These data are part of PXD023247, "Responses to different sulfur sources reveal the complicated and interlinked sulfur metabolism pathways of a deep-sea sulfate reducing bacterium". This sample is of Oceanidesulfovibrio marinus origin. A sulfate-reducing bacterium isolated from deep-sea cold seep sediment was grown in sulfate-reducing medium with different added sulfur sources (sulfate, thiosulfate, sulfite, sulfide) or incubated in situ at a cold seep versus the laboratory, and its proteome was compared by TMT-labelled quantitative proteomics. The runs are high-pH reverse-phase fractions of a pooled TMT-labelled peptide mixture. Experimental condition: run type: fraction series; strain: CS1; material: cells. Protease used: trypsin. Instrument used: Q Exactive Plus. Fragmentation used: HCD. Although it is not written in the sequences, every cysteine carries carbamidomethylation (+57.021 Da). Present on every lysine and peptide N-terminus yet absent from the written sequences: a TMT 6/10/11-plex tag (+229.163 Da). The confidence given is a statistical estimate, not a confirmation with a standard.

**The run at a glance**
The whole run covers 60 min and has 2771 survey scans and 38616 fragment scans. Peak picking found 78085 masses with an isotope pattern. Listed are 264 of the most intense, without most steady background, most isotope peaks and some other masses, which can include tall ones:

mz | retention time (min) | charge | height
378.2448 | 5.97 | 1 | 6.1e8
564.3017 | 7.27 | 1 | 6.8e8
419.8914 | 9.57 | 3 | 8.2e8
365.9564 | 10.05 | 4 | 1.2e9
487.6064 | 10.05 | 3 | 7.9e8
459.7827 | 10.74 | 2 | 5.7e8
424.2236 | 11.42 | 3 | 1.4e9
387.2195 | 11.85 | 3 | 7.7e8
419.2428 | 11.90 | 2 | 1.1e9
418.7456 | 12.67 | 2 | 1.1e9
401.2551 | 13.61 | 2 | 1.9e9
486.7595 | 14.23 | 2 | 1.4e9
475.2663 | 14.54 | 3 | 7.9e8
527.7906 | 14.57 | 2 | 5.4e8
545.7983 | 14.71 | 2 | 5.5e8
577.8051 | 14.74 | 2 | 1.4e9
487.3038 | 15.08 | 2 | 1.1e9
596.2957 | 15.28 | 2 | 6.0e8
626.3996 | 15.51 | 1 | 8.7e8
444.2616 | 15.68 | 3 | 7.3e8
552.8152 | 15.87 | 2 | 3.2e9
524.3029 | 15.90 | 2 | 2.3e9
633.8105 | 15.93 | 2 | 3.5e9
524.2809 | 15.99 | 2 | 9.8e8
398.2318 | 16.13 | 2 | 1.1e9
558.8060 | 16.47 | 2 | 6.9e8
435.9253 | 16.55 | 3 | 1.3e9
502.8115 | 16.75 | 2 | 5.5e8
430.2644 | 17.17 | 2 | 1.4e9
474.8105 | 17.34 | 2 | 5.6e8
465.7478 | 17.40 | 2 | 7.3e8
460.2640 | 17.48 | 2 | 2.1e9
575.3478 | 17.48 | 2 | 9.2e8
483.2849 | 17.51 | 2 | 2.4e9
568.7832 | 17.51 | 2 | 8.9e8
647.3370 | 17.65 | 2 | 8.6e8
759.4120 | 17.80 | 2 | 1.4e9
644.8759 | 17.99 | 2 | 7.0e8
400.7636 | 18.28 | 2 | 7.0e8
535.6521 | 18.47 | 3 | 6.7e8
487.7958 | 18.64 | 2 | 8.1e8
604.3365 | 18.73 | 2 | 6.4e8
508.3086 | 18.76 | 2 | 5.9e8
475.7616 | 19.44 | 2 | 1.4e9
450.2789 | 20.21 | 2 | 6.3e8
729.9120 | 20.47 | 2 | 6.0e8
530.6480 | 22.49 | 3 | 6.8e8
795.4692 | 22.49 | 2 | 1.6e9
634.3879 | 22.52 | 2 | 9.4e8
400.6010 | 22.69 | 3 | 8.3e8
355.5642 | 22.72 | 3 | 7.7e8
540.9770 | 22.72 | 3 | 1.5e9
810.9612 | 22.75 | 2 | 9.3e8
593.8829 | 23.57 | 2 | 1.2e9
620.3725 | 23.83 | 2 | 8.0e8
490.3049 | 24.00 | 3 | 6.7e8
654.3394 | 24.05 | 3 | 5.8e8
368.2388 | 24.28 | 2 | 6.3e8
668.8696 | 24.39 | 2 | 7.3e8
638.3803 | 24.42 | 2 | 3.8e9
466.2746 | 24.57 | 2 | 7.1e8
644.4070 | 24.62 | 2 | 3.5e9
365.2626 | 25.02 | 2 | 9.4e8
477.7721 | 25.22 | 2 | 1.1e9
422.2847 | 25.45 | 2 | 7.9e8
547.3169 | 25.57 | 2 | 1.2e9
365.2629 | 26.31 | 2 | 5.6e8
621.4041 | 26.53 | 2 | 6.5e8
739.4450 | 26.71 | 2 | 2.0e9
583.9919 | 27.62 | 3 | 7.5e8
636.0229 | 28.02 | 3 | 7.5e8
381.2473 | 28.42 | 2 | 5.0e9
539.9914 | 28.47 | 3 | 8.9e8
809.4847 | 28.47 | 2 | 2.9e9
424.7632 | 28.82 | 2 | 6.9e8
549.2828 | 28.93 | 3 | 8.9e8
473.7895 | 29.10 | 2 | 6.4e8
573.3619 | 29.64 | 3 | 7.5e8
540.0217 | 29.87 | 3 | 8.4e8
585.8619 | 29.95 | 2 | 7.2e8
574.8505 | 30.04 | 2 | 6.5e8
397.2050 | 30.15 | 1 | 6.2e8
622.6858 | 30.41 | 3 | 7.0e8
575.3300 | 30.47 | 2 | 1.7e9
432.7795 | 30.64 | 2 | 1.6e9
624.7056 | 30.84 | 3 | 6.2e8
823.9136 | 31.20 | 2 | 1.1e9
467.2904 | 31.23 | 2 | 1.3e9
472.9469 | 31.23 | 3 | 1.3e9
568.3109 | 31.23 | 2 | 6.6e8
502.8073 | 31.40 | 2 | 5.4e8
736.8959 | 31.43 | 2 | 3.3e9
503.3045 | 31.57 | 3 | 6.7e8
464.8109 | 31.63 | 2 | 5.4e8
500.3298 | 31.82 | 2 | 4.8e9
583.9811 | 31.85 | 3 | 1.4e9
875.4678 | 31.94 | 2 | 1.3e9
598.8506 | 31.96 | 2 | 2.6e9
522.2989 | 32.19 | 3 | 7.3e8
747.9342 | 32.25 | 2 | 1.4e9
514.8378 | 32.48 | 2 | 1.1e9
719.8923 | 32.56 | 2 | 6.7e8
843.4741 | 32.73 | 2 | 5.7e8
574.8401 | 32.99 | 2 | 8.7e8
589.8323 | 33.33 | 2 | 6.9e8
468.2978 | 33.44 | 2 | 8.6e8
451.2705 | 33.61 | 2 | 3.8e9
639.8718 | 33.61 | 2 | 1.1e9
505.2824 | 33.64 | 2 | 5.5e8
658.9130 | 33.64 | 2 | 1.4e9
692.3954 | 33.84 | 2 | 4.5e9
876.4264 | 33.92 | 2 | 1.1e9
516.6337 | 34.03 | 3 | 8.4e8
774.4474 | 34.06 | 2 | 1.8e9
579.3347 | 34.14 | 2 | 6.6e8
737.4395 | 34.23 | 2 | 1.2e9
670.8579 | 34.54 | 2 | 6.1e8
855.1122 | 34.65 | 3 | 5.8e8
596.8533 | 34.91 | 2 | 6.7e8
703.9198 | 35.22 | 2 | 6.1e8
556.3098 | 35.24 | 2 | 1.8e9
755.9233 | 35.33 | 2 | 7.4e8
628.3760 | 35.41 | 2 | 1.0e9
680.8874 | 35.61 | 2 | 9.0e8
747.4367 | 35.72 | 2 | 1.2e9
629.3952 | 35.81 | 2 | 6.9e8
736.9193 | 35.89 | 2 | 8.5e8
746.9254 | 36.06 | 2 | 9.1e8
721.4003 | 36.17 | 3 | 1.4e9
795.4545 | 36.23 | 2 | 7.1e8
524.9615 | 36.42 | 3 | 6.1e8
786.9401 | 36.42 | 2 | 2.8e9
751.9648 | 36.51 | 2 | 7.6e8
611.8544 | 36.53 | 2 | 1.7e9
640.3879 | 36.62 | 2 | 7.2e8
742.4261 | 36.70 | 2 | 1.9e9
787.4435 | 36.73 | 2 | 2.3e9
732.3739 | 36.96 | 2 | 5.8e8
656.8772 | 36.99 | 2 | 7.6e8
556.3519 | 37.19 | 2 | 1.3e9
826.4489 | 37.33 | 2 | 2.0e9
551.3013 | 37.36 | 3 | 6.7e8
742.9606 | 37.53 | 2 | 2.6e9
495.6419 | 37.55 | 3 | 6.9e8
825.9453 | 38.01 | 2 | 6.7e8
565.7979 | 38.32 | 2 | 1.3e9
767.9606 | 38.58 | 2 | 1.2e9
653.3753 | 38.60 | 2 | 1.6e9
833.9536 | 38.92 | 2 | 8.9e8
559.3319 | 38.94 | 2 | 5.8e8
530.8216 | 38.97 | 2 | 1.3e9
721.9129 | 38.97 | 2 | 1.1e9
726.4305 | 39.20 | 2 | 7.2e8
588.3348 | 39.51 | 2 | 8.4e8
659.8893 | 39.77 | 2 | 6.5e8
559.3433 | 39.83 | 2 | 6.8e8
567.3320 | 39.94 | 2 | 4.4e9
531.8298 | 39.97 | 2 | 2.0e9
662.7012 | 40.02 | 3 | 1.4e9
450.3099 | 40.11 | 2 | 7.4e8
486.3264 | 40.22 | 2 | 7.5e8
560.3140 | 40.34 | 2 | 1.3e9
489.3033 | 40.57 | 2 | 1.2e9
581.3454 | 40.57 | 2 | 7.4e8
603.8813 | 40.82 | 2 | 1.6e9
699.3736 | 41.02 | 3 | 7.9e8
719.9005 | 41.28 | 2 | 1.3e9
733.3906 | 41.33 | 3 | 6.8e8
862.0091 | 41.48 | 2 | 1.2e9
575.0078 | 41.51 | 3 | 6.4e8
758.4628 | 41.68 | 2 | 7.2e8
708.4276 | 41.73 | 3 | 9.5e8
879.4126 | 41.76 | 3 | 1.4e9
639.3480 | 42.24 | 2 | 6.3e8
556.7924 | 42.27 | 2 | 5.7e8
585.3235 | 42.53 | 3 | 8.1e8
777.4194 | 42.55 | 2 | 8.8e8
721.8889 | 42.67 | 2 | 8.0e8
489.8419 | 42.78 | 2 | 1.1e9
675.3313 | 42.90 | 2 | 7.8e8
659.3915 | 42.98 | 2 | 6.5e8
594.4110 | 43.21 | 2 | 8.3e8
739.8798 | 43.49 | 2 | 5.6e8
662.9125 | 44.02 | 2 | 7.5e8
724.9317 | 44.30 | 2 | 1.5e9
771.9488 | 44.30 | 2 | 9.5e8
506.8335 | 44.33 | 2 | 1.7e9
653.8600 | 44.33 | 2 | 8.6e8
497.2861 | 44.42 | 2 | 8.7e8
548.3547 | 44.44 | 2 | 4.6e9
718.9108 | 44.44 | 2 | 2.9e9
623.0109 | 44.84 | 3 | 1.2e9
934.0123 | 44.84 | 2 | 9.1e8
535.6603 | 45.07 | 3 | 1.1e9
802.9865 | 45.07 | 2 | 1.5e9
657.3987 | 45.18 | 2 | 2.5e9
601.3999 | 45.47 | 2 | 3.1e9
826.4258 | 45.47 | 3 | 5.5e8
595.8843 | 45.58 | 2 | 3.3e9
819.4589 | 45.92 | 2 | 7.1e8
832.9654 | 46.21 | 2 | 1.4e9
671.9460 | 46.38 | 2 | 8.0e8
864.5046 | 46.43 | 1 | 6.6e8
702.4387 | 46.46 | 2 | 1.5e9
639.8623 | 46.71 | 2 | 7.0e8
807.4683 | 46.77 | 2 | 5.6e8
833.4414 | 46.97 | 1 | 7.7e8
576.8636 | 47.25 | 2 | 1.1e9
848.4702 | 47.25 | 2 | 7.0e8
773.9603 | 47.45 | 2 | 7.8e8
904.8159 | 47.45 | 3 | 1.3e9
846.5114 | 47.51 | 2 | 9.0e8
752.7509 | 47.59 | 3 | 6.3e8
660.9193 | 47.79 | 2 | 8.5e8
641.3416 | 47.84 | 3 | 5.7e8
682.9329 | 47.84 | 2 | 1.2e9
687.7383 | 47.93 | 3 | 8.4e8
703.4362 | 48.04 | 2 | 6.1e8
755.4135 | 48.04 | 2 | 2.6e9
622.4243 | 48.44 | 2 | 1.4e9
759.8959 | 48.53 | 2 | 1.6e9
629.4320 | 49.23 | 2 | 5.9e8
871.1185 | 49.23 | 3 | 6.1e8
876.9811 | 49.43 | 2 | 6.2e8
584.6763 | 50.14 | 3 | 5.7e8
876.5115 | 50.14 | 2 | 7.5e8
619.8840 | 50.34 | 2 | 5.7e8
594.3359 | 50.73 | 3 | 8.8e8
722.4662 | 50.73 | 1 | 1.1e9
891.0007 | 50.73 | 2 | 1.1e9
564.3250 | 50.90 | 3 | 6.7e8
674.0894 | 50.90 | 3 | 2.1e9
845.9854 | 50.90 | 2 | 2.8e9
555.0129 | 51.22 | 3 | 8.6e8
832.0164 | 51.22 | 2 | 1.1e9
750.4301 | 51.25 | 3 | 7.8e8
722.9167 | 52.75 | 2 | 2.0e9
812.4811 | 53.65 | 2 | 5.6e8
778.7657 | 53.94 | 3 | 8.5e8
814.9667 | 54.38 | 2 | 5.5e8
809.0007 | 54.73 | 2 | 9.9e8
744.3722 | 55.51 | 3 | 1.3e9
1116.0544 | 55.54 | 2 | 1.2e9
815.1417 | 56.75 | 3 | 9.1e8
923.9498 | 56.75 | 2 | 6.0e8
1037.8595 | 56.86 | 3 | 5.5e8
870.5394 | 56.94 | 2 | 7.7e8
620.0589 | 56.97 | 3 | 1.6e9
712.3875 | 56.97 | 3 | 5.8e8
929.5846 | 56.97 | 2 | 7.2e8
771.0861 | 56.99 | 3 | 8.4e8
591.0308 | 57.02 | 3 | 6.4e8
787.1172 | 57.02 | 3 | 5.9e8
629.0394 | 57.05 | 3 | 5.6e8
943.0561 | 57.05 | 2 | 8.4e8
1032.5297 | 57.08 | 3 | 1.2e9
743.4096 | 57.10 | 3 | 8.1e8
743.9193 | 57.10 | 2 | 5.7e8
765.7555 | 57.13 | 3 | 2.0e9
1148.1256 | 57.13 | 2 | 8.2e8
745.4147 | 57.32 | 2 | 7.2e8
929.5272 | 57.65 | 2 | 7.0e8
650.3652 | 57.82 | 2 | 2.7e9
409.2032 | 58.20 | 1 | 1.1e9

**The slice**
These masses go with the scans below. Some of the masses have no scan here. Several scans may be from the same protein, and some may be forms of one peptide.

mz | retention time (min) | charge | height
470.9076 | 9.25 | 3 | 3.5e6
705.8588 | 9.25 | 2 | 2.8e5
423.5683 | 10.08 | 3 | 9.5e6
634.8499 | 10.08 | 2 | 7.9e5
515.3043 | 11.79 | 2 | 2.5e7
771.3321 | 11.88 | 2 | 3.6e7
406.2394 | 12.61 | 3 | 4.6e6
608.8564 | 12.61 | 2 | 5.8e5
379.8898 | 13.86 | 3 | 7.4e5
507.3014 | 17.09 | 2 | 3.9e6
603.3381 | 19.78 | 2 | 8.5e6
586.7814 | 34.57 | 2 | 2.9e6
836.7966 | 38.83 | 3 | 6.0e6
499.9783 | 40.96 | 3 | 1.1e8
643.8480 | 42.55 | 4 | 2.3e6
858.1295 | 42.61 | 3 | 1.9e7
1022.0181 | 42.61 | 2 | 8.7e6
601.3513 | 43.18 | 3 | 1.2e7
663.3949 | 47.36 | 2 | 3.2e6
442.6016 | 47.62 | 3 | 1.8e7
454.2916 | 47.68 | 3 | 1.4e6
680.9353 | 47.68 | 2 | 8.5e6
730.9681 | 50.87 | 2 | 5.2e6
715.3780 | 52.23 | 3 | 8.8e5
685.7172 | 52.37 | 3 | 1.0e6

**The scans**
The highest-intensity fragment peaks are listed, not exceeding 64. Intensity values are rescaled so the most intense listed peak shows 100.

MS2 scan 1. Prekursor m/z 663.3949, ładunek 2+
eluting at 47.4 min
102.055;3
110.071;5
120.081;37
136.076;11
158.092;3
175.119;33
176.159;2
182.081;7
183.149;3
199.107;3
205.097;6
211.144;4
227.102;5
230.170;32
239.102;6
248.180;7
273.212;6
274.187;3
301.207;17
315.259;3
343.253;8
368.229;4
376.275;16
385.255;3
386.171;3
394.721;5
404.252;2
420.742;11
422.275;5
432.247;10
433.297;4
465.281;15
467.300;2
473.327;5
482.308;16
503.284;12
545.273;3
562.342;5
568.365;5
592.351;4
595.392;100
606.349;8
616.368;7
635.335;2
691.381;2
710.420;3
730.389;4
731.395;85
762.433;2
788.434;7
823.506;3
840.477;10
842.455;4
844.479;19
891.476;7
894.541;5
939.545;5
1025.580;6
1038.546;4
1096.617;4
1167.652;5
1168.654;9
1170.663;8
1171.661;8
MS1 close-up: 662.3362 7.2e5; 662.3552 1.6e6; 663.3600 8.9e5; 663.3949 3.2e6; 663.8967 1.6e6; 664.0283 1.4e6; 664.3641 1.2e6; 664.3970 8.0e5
Peptide: AMAIDLPPLR (prob. 99%)
From: Sigma-54-dependent Fis family transcriptional regulator (DQK91_19385, A0A6P1ZC68)
Ion assignments:
ion	m/z
y5	595.392
b5	731.395
y1	175.119
intact tag	230.170
b6	844.479
b1	301.207
y4	482.308
y4-NH3	465.281
b3	503.284
b2	432.247
b4	616.368
a1	273.212
y9	1025.580
y8	894.541
y3-NH3	368.229
int. LP	211.144
y7	823.506
y6	710.420
y1-NH3	158.092
y3	385.255
int. LP-CO	183.149
a2	404.252

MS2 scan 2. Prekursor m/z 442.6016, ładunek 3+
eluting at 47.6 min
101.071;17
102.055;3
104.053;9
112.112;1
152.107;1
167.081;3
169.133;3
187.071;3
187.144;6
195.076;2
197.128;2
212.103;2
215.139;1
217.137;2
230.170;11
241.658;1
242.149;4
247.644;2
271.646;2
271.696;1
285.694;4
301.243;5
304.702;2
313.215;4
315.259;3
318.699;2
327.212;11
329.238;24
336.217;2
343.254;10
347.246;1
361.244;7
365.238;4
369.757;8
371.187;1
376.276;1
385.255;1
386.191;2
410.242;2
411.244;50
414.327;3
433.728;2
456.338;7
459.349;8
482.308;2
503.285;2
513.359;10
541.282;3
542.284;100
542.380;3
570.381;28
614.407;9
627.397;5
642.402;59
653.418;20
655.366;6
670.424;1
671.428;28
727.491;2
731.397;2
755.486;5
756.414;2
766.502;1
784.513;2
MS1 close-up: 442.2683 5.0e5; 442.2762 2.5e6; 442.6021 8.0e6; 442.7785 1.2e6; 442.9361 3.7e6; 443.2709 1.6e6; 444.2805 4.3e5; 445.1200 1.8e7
Same neutral mass as scan 1, in a different charge state and at about the same time. Recurring here: scan 1's b3, b5, y3 and y4.
Peptide: AMAIDLPPLR (prob. 80%)
From: Sigma-54-dependent Fis family transcriptional regulator (DQK91_19385, A0A6P1ZC68), if the peptide is right
Ion assignments:
ion	m/z
intact tag	230.170
imm(M)	104.053
y4	482.308
b5	731.397
b3	503.285
y4++	241.658
y3	385.255

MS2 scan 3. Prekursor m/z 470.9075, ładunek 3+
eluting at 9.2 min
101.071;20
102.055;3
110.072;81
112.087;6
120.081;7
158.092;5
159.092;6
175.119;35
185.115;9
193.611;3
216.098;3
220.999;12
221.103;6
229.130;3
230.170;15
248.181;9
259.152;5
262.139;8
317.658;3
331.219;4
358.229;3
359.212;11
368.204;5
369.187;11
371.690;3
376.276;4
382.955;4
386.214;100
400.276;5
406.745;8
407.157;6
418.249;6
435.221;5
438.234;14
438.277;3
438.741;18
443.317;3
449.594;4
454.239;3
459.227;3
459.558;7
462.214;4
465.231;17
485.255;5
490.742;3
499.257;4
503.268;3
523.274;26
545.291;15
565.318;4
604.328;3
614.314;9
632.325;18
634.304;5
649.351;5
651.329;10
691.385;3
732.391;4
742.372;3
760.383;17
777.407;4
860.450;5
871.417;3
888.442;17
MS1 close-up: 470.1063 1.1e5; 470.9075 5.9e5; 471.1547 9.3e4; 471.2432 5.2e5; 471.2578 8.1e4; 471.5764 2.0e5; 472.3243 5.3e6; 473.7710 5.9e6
Peptide: EWSQQHPNR (prob. 99%)
From: Sigma-54-dependent Fis family transcriptional regulator (DQK91_19385, A0A6P1ZC68)
Ion assignments:
ion	m/z
y3	386.214
imm(H)	110.072
y1	175.119
y4	523.274
imm(Q)	101.071
b3	632.325
prec-NH3+++	465.231
b5	888.442
b4	760.383
b2	545.291
intact tag	230.170
y3-NH3	369.187
b1	359.212
y5	651.329
b3-H2O	614.314
y4++	262.139
imm(W)	159.092
imm(R-NH3)	112.087
y3-H2O	368.204
y1-NH3	158.092
y5-NH3	634.304
a5	860.450
a4	732.391
a1	331.219
a3	604.328
y5-NH3++	317.658
b4-H2O	742.372
int. SQ	216.098
y3++	193.611
b5-NH3	871.417
imm(E)	102.055

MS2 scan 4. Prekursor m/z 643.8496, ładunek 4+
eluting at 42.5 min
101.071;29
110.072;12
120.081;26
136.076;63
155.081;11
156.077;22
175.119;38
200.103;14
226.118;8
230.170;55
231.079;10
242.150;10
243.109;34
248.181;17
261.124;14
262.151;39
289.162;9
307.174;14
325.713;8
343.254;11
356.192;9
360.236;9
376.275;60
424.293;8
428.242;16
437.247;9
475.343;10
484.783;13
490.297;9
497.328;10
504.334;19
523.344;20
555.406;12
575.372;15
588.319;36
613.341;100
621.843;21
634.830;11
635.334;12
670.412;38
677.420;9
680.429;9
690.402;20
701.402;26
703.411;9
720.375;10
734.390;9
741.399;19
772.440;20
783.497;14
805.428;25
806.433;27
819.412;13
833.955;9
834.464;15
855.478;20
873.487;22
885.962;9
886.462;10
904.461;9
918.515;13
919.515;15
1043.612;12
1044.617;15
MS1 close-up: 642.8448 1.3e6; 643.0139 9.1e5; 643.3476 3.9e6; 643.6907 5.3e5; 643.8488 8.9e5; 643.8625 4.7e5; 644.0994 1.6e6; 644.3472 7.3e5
Peptide: QTEIATLQAQLNQYQPQVNR (prob. 90%)
From: Type IV pilus assembly protein PilM (DQK91_13395, A0A6P1ZGK6)
Ion assignments:
ion	m/z
y5	613.341
imm(Y)	136.076
intact tag	230.170
y1	175.119
b3	588.319
imm(Q)	101.071
b4	701.402
b6	873.487
b5	772.440
b6-H2O	855.478
y6	741.399
y5++	307.174
y2	289.162
y7	904.461
int. QLN	356.192

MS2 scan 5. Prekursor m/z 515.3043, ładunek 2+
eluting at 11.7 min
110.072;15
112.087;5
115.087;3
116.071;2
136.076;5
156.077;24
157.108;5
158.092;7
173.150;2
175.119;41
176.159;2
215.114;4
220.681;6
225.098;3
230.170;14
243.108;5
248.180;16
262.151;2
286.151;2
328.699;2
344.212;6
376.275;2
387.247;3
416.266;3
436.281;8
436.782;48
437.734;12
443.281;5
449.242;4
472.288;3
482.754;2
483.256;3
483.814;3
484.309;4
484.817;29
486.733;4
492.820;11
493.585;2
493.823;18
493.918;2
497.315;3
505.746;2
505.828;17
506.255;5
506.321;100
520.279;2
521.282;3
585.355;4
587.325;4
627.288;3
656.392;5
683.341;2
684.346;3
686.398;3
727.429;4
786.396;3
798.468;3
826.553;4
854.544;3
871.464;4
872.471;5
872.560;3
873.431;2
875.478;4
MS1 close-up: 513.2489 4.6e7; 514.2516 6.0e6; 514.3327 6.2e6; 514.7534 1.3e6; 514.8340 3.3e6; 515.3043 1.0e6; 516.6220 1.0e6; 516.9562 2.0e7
Peptide: NVAAAAAGR (prob. 99%)
From: Glycosyltransferase family 9 protein (E8L03_04190, A0ABX6NEZ8)
Ion assignments:
ion	m/z
y1	175.119
intact tag	230.170
y1-NH3	158.092
b1	344.212
b5	656.392
imm(R-NH3)	112.087
b2	443.281
y1-H2O	157.108
y7	587.325
b4	585.355
b6	727.429
y2-NH3	215.114
y8	686.398
b7	798.468
y3-NH3	286.151

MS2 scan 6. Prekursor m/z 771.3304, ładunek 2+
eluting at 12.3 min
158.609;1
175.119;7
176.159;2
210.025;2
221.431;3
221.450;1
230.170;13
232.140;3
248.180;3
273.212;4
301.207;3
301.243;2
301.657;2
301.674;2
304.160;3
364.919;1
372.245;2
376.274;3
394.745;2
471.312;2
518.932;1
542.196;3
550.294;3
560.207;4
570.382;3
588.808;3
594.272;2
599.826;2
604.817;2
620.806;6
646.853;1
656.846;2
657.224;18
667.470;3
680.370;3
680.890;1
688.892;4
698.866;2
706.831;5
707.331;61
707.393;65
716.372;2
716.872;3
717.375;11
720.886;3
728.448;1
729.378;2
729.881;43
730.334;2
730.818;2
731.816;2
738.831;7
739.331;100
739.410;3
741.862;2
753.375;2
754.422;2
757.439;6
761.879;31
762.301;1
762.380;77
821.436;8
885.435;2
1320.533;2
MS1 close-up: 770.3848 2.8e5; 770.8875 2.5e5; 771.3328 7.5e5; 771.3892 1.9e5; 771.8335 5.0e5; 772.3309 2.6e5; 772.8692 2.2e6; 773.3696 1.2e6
Peptide: no confident match

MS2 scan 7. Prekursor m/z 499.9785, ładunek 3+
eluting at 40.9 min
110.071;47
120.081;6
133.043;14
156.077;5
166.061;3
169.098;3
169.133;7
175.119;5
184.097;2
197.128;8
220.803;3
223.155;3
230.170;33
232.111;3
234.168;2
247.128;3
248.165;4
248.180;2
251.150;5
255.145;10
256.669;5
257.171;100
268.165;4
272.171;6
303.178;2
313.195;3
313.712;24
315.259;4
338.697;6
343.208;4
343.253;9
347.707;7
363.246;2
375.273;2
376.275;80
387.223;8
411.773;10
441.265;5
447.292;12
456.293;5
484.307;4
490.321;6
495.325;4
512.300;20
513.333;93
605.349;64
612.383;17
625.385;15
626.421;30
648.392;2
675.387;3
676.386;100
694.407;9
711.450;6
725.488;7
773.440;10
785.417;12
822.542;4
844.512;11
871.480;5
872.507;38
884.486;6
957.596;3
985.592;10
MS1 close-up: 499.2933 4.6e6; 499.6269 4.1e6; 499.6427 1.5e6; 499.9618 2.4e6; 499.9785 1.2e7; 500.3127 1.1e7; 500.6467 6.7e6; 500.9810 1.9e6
Peptide: LFDAPVIHK (prob. 99%)
From: Type IV pilus assembly protein PilM (DQK91_13395, A0A6P1ZGK6)
Ion assignments:
ion	m/z
b4	676.386
y2++	257.171
y2	513.333
y1	376.275
b3	605.349
imm(H)	110.071
b6	872.507
intact tag	230.170
y3	626.421
y3++	313.712
y6++	447.292
a6	844.512
b5	773.440
y5++	411.773
b7	985.592
b1	343.253
int. PV	197.128
int. PV-CO	169.133
y4	725.488
b2	490.321
imm(F)	120.081
int. IH	251.150
int. APV	268.165
a1	315.259
y2-H2O	495.325
y5	822.542
int. IH-CO	223.155
a7	957.596
int. AP	169.098
y4++	363.246
a4	648.392

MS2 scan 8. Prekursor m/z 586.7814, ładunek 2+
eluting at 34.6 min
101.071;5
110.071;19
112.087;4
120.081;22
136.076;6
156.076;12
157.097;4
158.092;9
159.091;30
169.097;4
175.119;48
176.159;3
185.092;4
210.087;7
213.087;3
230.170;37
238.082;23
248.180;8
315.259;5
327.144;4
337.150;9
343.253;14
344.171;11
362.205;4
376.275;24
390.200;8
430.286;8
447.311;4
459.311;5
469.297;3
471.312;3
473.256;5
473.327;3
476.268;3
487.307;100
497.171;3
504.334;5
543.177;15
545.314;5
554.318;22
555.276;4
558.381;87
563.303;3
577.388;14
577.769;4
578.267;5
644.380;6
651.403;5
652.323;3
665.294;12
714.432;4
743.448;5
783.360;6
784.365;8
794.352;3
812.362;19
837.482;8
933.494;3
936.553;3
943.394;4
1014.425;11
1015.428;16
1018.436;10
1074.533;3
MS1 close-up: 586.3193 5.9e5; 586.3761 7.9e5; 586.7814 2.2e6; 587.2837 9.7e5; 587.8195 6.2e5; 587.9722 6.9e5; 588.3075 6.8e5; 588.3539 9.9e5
Peptide: CMGSFWR (prob. 99%)
From: NfeD family protein (E8L03_07720, A0ABX6NDZ2)
Ion assignments:
ion	m/z
y1	175.119
intact tag	230.170
imm(W)	159.091
imm(F)	120.081
b5	812.362
b4	665.294
y2-NH3	344.171
y1-NH3	158.092
b1	390.200
a5	784.365
y6	783.360
b3	578.267
imm(R-NH3)	112.087
a1	362.205
prec-H2O++	577.769
y5	652.323
b5-H2O	794.352

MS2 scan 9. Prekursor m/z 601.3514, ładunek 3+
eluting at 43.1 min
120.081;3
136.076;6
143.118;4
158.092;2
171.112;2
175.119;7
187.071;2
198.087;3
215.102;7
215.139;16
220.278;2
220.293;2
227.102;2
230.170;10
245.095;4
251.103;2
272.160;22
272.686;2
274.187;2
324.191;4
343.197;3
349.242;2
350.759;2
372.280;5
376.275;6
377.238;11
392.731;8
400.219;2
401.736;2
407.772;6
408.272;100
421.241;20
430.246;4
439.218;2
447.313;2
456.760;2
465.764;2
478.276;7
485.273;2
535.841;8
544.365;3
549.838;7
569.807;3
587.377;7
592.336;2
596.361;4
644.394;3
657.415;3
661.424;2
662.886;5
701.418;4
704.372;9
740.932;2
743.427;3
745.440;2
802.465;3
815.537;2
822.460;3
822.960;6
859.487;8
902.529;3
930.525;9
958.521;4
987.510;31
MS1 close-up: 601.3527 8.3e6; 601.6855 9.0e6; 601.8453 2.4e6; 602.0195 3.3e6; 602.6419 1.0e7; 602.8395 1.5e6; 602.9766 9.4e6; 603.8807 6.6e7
Peptide: LKDPWPEVGFR (prob. 99%)
From: Glycosyltransferase family 9 protein (E8L03_04190, A0ABX6NEZ8)
Ion assignments:
ion	m/z
b3++	408.272
y8	987.510
intact tag	230.170
y6	704.372
y1	175.119
y4	478.276
b5++	549.838
b7++	662.886
imm(F)	120.081
y1-NH3	158.092
b2++	350.759
int. PE	227.102
b9++	740.932
b3	815.537

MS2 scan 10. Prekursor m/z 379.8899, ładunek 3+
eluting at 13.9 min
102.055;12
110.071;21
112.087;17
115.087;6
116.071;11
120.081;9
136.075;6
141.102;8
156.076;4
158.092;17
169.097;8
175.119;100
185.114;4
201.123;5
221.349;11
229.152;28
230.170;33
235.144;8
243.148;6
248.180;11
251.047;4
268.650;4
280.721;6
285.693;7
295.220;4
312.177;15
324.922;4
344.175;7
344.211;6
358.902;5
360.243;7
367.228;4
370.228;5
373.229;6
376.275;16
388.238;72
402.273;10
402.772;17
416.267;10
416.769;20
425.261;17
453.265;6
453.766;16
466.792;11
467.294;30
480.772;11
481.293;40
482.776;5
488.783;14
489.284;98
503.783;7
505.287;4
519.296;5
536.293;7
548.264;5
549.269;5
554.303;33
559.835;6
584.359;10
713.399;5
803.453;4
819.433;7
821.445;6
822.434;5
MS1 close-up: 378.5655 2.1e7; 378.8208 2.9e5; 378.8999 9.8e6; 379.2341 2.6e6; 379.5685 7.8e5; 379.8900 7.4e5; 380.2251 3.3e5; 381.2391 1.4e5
Peptide: GTPVEIHR (prob. 99%)
From: Nickel-dependent lactate racemase (larA, A0ABX6NJG7)
Ion assignments:
ion	m/z
y1	175.119
b2	388.238
y4	554.303
intact tag	230.170
imm(H)	110.071
y1-NH3	158.092
y3	425.261
imm(R-NH3)	112.087
y2	312.177
imm(E)	102.055
b4	584.359
y4-H2O	536.293
a2	360.243
b2-H2O	370.228
b5	713.399
y4-H2O++	268.650

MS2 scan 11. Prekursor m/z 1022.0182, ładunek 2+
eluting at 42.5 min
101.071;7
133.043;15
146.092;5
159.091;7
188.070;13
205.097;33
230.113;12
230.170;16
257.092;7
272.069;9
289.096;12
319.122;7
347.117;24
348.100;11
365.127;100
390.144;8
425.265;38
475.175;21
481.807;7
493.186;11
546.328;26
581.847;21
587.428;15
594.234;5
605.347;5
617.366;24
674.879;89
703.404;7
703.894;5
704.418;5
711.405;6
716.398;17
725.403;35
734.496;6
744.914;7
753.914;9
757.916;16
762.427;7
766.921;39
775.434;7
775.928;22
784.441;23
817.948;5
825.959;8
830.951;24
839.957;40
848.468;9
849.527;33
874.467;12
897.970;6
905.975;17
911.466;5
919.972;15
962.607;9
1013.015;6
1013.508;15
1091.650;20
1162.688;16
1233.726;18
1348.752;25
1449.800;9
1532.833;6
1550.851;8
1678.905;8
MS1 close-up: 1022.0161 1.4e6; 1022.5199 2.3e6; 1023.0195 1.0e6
Peptide: none found

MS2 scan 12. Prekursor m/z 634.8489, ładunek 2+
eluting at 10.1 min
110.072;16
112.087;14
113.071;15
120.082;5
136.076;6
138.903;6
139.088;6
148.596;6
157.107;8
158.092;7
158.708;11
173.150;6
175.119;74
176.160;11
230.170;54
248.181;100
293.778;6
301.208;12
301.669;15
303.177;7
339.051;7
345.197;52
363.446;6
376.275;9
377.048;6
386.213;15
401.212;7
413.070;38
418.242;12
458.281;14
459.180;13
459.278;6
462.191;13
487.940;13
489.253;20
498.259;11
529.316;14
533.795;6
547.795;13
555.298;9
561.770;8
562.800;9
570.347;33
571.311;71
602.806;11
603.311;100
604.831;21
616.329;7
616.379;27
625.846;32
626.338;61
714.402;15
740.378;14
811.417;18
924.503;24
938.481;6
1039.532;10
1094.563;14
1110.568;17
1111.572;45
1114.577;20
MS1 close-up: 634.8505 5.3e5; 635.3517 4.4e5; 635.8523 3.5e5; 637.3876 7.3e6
Peptide: DLAANHSGVR (prob. 99%)
From: HAMP domain-containing protein (DQK91_03155, A0A6P1ZKQ8)
Ion assignments:
ion	m/z
y1	175.119
prec-NH3++	626.338
intact tag	230.170
b1	345.197
prec-H2O++	625.846
y9	924.503
b8-H2O++	489.253
y8	811.417
imm(H)	110.072
b5	714.402
y7	740.378
b2	458.281
imm(R-NH3)	112.087
b3	529.316
b9	1094.563
b9++	547.795
y4	418.242
b8++	498.259
y5	555.298
y1-H2O	157.107
y4-NH3	401.212
y1-NH3	158.092
b7	938.481

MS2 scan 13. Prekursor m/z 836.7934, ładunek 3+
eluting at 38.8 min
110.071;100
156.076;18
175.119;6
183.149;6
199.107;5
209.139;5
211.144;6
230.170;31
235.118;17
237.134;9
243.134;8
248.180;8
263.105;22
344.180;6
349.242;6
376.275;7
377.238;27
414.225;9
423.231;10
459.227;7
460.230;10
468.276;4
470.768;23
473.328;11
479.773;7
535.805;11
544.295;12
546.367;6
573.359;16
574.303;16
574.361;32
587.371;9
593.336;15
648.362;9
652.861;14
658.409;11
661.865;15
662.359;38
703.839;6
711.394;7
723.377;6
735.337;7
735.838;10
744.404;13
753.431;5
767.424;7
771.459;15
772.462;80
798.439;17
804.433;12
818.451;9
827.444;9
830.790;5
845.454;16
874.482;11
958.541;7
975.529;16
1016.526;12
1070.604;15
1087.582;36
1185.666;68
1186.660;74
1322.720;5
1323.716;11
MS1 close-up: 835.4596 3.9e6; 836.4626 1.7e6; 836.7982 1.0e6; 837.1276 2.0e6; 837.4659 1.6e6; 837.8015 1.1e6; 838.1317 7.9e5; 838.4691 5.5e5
Peptide: ASADGLTLEVHPLTSEANKP (prob. 99%)
From: NfeD family protein (E8L03_07720, A0ABX6NDZ2)
Ion assignments:
ion	m/z
imm(H)	110.071
b10	1186.660
y9	1185.666
b11++	662.359
b9	1087.582
intact tag	230.170
int. HP	235.118
b4	574.303
b7	845.454
y7	975.529
y10++	661.865
y8-H2O	1070.604
y9++	593.336
y10-H2O++	652.861
b6	744.404
y2	473.328
y8-H2O++	535.805
y4	658.409
y6	874.482
b11	1323.716
y3	587.371
int. VH	237.134
b7-H2O	827.444
int. LE	243.134
y11++	711.394
b13++	767.424
b8	958.541
int. PL-CO	183.149
int. TLE	344.180
int. PL	211.144
y10	1322.720
int. VH-CO	209.139
prec-H2O+++	830.790

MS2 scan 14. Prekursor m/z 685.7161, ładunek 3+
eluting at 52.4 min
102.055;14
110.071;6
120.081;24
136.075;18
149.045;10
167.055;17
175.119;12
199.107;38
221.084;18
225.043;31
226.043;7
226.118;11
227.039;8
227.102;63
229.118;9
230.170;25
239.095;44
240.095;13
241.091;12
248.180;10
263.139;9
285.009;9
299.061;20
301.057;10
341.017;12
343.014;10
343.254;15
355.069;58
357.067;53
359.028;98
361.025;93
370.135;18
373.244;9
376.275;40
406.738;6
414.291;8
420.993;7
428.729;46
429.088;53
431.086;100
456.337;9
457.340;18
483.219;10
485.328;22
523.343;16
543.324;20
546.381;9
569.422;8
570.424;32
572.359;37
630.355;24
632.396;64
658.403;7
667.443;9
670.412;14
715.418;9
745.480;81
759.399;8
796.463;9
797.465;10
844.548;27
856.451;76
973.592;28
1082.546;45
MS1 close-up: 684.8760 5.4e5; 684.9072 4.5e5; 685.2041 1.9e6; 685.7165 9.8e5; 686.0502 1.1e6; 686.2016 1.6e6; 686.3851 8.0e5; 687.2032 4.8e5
Peptide: LAAFLVEPEPESPGTLR (prob. 99%)
From: HAMP domain-containing protein (DQK91_03155, A0A6P1ZKQ8)
Ion assignments:
ion	m/z
b5	745.480
y8	856.451
b4	632.396
y8++	428.729
y10	1082.546
b7	973.592
b6	844.548
intact tag	230.170
y6	630.355
imm(F)	120.081
b3	485.328
y5	543.324
b1	343.254
imm(E)	102.055
y1	175.119
b2	414.291
y7	759.399

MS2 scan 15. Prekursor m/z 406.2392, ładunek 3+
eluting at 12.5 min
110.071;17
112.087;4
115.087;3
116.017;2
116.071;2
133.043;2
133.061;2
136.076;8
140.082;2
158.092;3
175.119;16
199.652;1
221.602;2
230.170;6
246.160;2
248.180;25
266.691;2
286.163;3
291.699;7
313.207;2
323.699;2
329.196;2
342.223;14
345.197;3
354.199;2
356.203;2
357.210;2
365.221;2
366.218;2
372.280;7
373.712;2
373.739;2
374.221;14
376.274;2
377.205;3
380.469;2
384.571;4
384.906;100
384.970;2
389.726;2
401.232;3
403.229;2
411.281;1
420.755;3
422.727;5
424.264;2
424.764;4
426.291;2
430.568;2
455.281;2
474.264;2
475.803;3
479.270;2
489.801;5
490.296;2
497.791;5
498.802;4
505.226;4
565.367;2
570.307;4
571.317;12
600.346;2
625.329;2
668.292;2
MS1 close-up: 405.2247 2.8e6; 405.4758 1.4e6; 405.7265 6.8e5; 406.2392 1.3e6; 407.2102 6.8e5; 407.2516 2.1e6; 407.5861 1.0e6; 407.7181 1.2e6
Peptide: M[Oxidation]IRPAVER (prob. 90%)
From: Type IV pilus assembly protein PilM (DQK91_13395, A0A6P1ZGK6)
Ion assignments:
ion	m/z
prec-CH4SO+++	384.906
y1	175.119
y5	571.317
intact tag	230.170
imm(R-NH3)	112.087
y5++	286.163
y1-NH3	158.092
y7++	420.755
b1	377.205
y3	403.229
b3++	323.699
b2-CH4SO	426.291
y4	474.264

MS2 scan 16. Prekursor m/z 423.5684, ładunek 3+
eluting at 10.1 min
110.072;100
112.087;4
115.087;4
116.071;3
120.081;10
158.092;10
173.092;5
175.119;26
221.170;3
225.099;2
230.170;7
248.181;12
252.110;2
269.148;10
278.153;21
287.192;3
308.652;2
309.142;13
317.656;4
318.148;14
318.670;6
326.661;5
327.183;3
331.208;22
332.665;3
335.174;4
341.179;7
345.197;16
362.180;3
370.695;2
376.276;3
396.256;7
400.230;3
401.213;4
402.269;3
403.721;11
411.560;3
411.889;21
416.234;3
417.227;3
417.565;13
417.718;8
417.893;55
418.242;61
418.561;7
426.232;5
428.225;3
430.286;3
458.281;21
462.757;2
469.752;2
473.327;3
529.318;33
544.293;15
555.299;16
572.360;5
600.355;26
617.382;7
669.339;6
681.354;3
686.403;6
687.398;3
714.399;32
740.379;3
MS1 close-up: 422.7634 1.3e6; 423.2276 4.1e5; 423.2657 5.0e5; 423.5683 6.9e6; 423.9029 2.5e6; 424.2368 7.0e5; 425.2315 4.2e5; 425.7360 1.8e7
The same neutral mass as scan 12, at another charge and at about the same time. The peaks in common include that scan's b1, b2, b3, b5, y1, y4, y5 and y7.
Peptide: DLAANHSGVR (prob. 99%)
From: HAMP domain-containing protein (DQK91_03155, A0A6P1ZKQ8)
Ion assignments:
ion	m/z
imm(H)	110.072
y4	418.242
prec-NH3+++	417.893
b3	529.318
b5	714.399
b4	600.355
y1	175.119
y3	331.208
y5++	278.153
b2	458.281
b1	345.197
y5	555.299
prec-H2O+++	417.565
y1-NH3	158.092
y5-H2O++	269.148
b6-NH3++	417.718
intact tag	230.170
y6	669.339
a5	686.403
a4	572.360
b6++	426.232
y6-NH3++	326.661
y6++	335.174
imm(R-NH3)	112.087
y4-NH3	401.213
y7-NH3++	362.180
y4-H2O	400.230
y7	740.379
b6-H2O++	417.227
a2	430.286
y7++	370.695
b7++	469.752
y9++	462.757
int. NH	252.110
int. HS	225.099

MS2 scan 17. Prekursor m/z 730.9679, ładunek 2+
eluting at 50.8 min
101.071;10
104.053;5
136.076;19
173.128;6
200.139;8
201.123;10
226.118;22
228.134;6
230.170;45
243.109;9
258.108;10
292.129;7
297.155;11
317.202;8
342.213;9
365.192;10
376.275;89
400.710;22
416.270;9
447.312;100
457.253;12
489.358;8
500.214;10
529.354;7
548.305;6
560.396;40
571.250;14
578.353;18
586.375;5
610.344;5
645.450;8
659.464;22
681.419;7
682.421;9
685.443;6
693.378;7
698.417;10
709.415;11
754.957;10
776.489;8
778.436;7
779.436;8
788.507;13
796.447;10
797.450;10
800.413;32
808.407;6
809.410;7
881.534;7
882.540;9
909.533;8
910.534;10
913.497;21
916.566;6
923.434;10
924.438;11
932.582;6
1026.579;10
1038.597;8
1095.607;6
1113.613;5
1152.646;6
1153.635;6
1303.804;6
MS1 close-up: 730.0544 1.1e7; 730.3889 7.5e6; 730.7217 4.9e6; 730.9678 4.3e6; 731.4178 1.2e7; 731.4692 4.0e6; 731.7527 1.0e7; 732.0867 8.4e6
Peptide: SVLGVMGVIK (prob. 99%)
From: Motility protein A (DQK91_04250, A0A6P1ZN99)
Ion assignments:
ion	m/z
y1	376.275
intact tag	230.170
b2	416.270
b1	317.202
y4	645.450
y2	489.358
y5	776.489
b3	529.354
y7	932.582
b5	685.443
b4	586.375
imm(M)	104.053

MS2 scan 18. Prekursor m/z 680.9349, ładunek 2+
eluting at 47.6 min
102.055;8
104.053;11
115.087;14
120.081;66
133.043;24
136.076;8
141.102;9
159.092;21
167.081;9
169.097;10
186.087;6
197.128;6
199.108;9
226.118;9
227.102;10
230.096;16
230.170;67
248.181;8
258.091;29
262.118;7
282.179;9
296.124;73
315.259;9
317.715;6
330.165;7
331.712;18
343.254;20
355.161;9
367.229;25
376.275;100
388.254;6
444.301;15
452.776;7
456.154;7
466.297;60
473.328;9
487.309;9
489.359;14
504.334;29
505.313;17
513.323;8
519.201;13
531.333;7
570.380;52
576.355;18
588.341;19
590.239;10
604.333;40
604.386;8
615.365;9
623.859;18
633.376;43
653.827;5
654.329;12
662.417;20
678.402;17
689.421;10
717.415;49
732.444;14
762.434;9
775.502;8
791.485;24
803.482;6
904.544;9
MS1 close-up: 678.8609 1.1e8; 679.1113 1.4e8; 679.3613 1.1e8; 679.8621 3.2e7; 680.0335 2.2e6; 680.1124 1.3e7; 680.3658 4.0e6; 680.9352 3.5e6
Peptide: LTSFLPPK (prob. 99%)
From: Motility protein A (DQK91_04250, A0A6P1ZN99)
Ion assignments:
ion	m/z
y1	376.275
intact tag	230.170
imm(F)	120.081
y3	570.380
b5	791.485
b1	343.254
b4	678.402
b2	444.301
y2	473.328
a1	315.259
b3-H2O	513.323
b3	531.333
Probable co-eluting peptide: TLCIPCFNAVEQK (3+), giving y2 504.334, b3 604.333, y3 633.376, b4 717.415, y4 732.444, y5 803.482

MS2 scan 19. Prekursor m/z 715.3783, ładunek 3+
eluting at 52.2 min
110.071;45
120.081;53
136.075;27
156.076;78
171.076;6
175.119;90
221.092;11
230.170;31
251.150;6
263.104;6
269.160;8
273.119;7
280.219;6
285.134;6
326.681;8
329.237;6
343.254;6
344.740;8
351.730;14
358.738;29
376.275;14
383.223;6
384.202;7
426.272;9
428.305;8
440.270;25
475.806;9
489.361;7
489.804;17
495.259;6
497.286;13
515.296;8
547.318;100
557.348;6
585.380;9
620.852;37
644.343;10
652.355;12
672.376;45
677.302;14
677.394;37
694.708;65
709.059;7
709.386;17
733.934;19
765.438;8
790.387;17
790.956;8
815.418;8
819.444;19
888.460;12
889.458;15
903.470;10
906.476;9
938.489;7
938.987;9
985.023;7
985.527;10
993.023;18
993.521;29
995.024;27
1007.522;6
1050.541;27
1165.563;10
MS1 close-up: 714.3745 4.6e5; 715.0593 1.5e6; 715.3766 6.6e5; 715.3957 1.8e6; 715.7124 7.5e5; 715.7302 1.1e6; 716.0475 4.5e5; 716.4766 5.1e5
Peptide: VVEDFSTSGEVLHFVIH (prob. 99%)
From: Type IV pilus assembly protein PilM (DQK91_13395, A0A6P1ZGK6)
Ion assignments:
ion	m/z
y1	156.076
imm(F)	120.081
imm(H)	110.071
b4	672.376
intact tag	230.170
b16++	995.024
b5	819.444
y4-H2O	497.286
y5	652.355
b6-H2O	888.460
b6	906.476
b15++ isotope	938.987
y5++	326.681
b13++	815.418
b2	428.305
y6	765.438
y4	515.296
y2	269.160
b15++	938.489
int. HFV	384.202
b3	557.348
b1	329.237
b7	1007.522
y6++	383.223
y2-H2O	251.150

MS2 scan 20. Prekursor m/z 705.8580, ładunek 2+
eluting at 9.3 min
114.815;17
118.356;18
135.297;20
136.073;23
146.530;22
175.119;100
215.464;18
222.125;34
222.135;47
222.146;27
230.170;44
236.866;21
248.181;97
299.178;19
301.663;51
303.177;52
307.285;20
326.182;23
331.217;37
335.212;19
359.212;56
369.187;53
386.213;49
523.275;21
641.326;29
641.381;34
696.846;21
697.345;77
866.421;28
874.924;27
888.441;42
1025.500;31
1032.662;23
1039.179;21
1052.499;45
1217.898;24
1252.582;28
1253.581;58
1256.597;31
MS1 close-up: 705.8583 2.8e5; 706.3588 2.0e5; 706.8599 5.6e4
Same neutral mass as scan 3, at another charge and at about the same time. The peaks in common include scan 3's b1, b5, y1, y3 and y4.
Peptide: EWSQQHPNR (prob. 98%)
From: Sigma-54-dependent Fis family transcriptional regulator (DQK91_19385, A0A6P1ZC68)
Ion assignments:
ion	m/z
y1	175.119
prec-NH3++	697.345
b1	359.212
y3-NH3	369.187
y3	386.213
y8	1052.499
intact tag	230.170
b5	888.441
a1	331.217
b6	1025.500
y7	866.421
prec-H2O++	696.846
y4	523.275

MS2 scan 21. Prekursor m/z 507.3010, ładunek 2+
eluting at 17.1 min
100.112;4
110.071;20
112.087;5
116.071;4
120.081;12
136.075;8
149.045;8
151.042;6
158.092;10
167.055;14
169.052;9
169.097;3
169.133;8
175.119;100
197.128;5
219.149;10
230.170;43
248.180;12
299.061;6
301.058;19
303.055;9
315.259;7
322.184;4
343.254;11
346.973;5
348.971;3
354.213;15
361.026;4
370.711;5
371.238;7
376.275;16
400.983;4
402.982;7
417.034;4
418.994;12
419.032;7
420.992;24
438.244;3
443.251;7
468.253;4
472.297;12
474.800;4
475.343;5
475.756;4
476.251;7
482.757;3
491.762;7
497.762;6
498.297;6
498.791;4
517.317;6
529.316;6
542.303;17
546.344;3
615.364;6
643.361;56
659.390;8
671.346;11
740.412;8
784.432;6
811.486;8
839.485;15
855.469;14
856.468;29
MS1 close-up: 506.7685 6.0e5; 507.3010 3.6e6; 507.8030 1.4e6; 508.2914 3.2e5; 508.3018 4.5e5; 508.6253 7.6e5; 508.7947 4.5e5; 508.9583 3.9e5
Peptide: IEGNPVR (prob. 98%)
From: Nickel-dependent lactate racemase (larA, A0ABX6NJG7)
Ion assignments:
ion	m/z
y1	175.119
b4	643.361
intact tag	230.170
y5	542.303
b6	839.485
y3-NH3	354.213
b2	472.297
b1	343.254
y6	671.346
y1-NH3	158.092
b5	740.412
a6	811.486
int. PV-CO	169.133
a1	315.259
y3	371.238
prec-H2O++	498.297
b3	529.316
a4	615.364
imm(R-NH3)	112.087
int. PV	197.128
y4-NH3	468.253
prec-NH3++	498.791

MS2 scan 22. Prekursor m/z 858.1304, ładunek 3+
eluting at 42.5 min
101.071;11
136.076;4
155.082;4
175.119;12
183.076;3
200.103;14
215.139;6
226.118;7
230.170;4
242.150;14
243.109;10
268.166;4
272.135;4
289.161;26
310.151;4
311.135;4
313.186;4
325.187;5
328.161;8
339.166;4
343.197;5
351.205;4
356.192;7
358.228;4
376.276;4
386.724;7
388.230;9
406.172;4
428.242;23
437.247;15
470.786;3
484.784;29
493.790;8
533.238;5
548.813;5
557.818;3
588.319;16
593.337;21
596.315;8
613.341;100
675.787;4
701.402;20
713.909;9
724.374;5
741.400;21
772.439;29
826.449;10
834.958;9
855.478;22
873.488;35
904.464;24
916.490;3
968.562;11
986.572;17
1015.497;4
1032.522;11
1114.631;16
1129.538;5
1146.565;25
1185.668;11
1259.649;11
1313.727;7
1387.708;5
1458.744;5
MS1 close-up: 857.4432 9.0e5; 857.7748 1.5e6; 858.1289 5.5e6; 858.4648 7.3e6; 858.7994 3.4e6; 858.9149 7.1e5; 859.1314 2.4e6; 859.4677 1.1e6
Same neutral mass as scan 4, in a different charge state and at about the same time. Shared peaks include scan 4's b4, b5, b6, y1, y2, y5, y6 and y7.
Peptide: QTEIATLQAQLNQYQPQVNR (prob. 99%)
From: Type IV pilus assembly protein PilM (DQK91_13395, A0A6P1ZGK6)
Ion assignments:
ion	m/z
y5	613.341
b6	873.488
b5	772.439
y2	289.161
y9	1146.565
y7	904.464
b6-H2O	855.478
y6	741.400
b4	701.402
b7	986.572
b3	588.319
b8	1114.631
int. LQ	242.150
int. QA	200.103
y1	175.119
imm(Q)	101.071
b9	1185.668
y10	1259.649
y8	1032.522
b7-H2O	968.562
int. NQ	243.109
y3	388.230
y5-NH3	596.315
int. QAQ	328.161
int. QP	226.118
b10	1313.727
int. QLN	356.192
int. TL	215.139
y11	1387.708
y9-NH3	1129.538
int. TLQ	343.197
y6-NH3	724.374
int. PQV	325.187
y12	1458.744
int. LQA	313.186
int. NQY	406.172
y2-NH3	272.135
b1	358.228
imm(Y)	136.076
y8-NH3	1015.497
intact tag	230.170

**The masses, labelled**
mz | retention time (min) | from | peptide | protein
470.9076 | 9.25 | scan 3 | EWSQQHPNR | Sigma-54-dependent Fis family transcriptional regulator (A0A6P1ZC68)
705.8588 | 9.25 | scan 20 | EWSQQHPNR | Sigma-54-dependent Fis family transcriptional regulator (A0A6P1ZC68)
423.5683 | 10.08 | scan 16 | DLAANHSGVR | HAMP domain-containing protein (A0A6P1ZKQ8)
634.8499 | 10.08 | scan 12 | DLAANHSGVR | HAMP domain-containing protein (A0A6P1ZKQ8)
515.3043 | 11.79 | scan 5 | NVAAAAAGR | Glycosyltransferase family 9 protein (A0ABX6NEZ8)
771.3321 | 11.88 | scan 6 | no label | -
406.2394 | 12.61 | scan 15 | M[Oxidation]IRPAVER | Type IV pilus assembly protein PilM (A0A6P1ZGK6)
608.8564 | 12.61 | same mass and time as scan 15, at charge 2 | M[Oxidation]IRPAVER | Type IV pilus assembly protein PilM (A0A6P1ZGK6)
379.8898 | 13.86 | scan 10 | GTPVEIHR | larA
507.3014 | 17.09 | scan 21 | IEGNPVR | larA
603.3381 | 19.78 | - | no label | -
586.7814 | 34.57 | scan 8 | CMGSFWR | NfeD family protein (A0ABX6NDZ2)
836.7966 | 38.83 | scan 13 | ASADGLTLEVHPLTSEANKP | NfeD family protein (A0ABX6NDZ2)
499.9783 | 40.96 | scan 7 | LFDAPVIHK | Type IV pilus assembly protein PilM (A0A6P1ZGK6)
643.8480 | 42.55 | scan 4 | QTEIATLQAQLNQYQPQVNR | Type IV pilus assembly protein PilM (A0A6P1ZGK6)
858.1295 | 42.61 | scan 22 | QTEIATLQAQLNQYQPQVNR | Type IV pilus assembly protein PilM (A0A6P1ZGK6)
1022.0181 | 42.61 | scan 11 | no label | -
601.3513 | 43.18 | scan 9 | LKDPWPEVGFR | Glycosyltransferase family 9 protein (A0ABX6NEZ8)
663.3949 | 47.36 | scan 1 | AMAIDLPPLR | Sigma-54-dependent Fis family transcriptional regulator (A0A6P1ZC68)
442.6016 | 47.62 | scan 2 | AMAIDLPPLR (uncertain) | Sigma-54-dependent Fis family transcriptional regulator (A0A6P1ZC68), if the peptide is right
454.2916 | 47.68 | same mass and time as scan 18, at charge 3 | LTSFLPPK | Motility protein A (A0A6P1ZN99)
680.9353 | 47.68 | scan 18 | LTSFLPPK | Motility protein A (A0A6P1ZN99)
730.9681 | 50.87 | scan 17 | SVLGVMGVIK | Motility protein A (A0A6P1ZN99)
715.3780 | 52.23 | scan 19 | VVEDFSTSGEVLHFVIH | Type IV pilus assembly protein PilM (A0A6P1ZGK6)
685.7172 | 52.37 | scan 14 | LAAFLVEPEPESPGTLR | HAMP domain-containing protein (A0A6P1ZKQ8)

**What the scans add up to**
- Scans 1, 3 and 20: 2 peptides of Sigma-54-dependent Fis family transcriptional regulator (DQK91_19385, A0A6P1ZC68). These scans cover residues 304-313 and 329-337 of its 461 residues. Scan 2 may belong here too.
- Scans 4, 7, 15, 19 and 22: 4 peptides of Type IV pilus assembly protein PilM (DQK91_13395, A0A6P1ZGK6). These scans cover residues 346-353, 491-510, 619-627 and 629-645 of its 649 residues.
- Scans 5 and 9: 2 peptides of Glycosyltransferase family 9 protein (E8L03_04190, A0ABX6NEZ8). These scans cover residues 136-146 and 358-366 of its 449 residues.
- Scans 8 and 13: 2 peptides of NfeD family protein (E8L03_07720, A0ABX6NDZ2). These scans cover residues 110-116 and 135-154 of its 154 residues.
- Scans 10 and 21: 2 peptides of Nickel-dependent lactate racemase (larA, A0ABX6NJG7). These scans cover residues 145-152 and 208-214 of its 416 residues.
- Scans 12, 14 and 16: 2 peptides of HAMP domain-containing protein (DQK91_03155, A0A6P1ZKQ8). These scans cover residues 276-292 and 332-341 of its 727 residues.
- Scans 17 and 18: 2 peptides of Motility protein A (DQK91_04250, A0A6P1ZN99). These scans cover residues 54-63 and 240-247 of its 253 residues.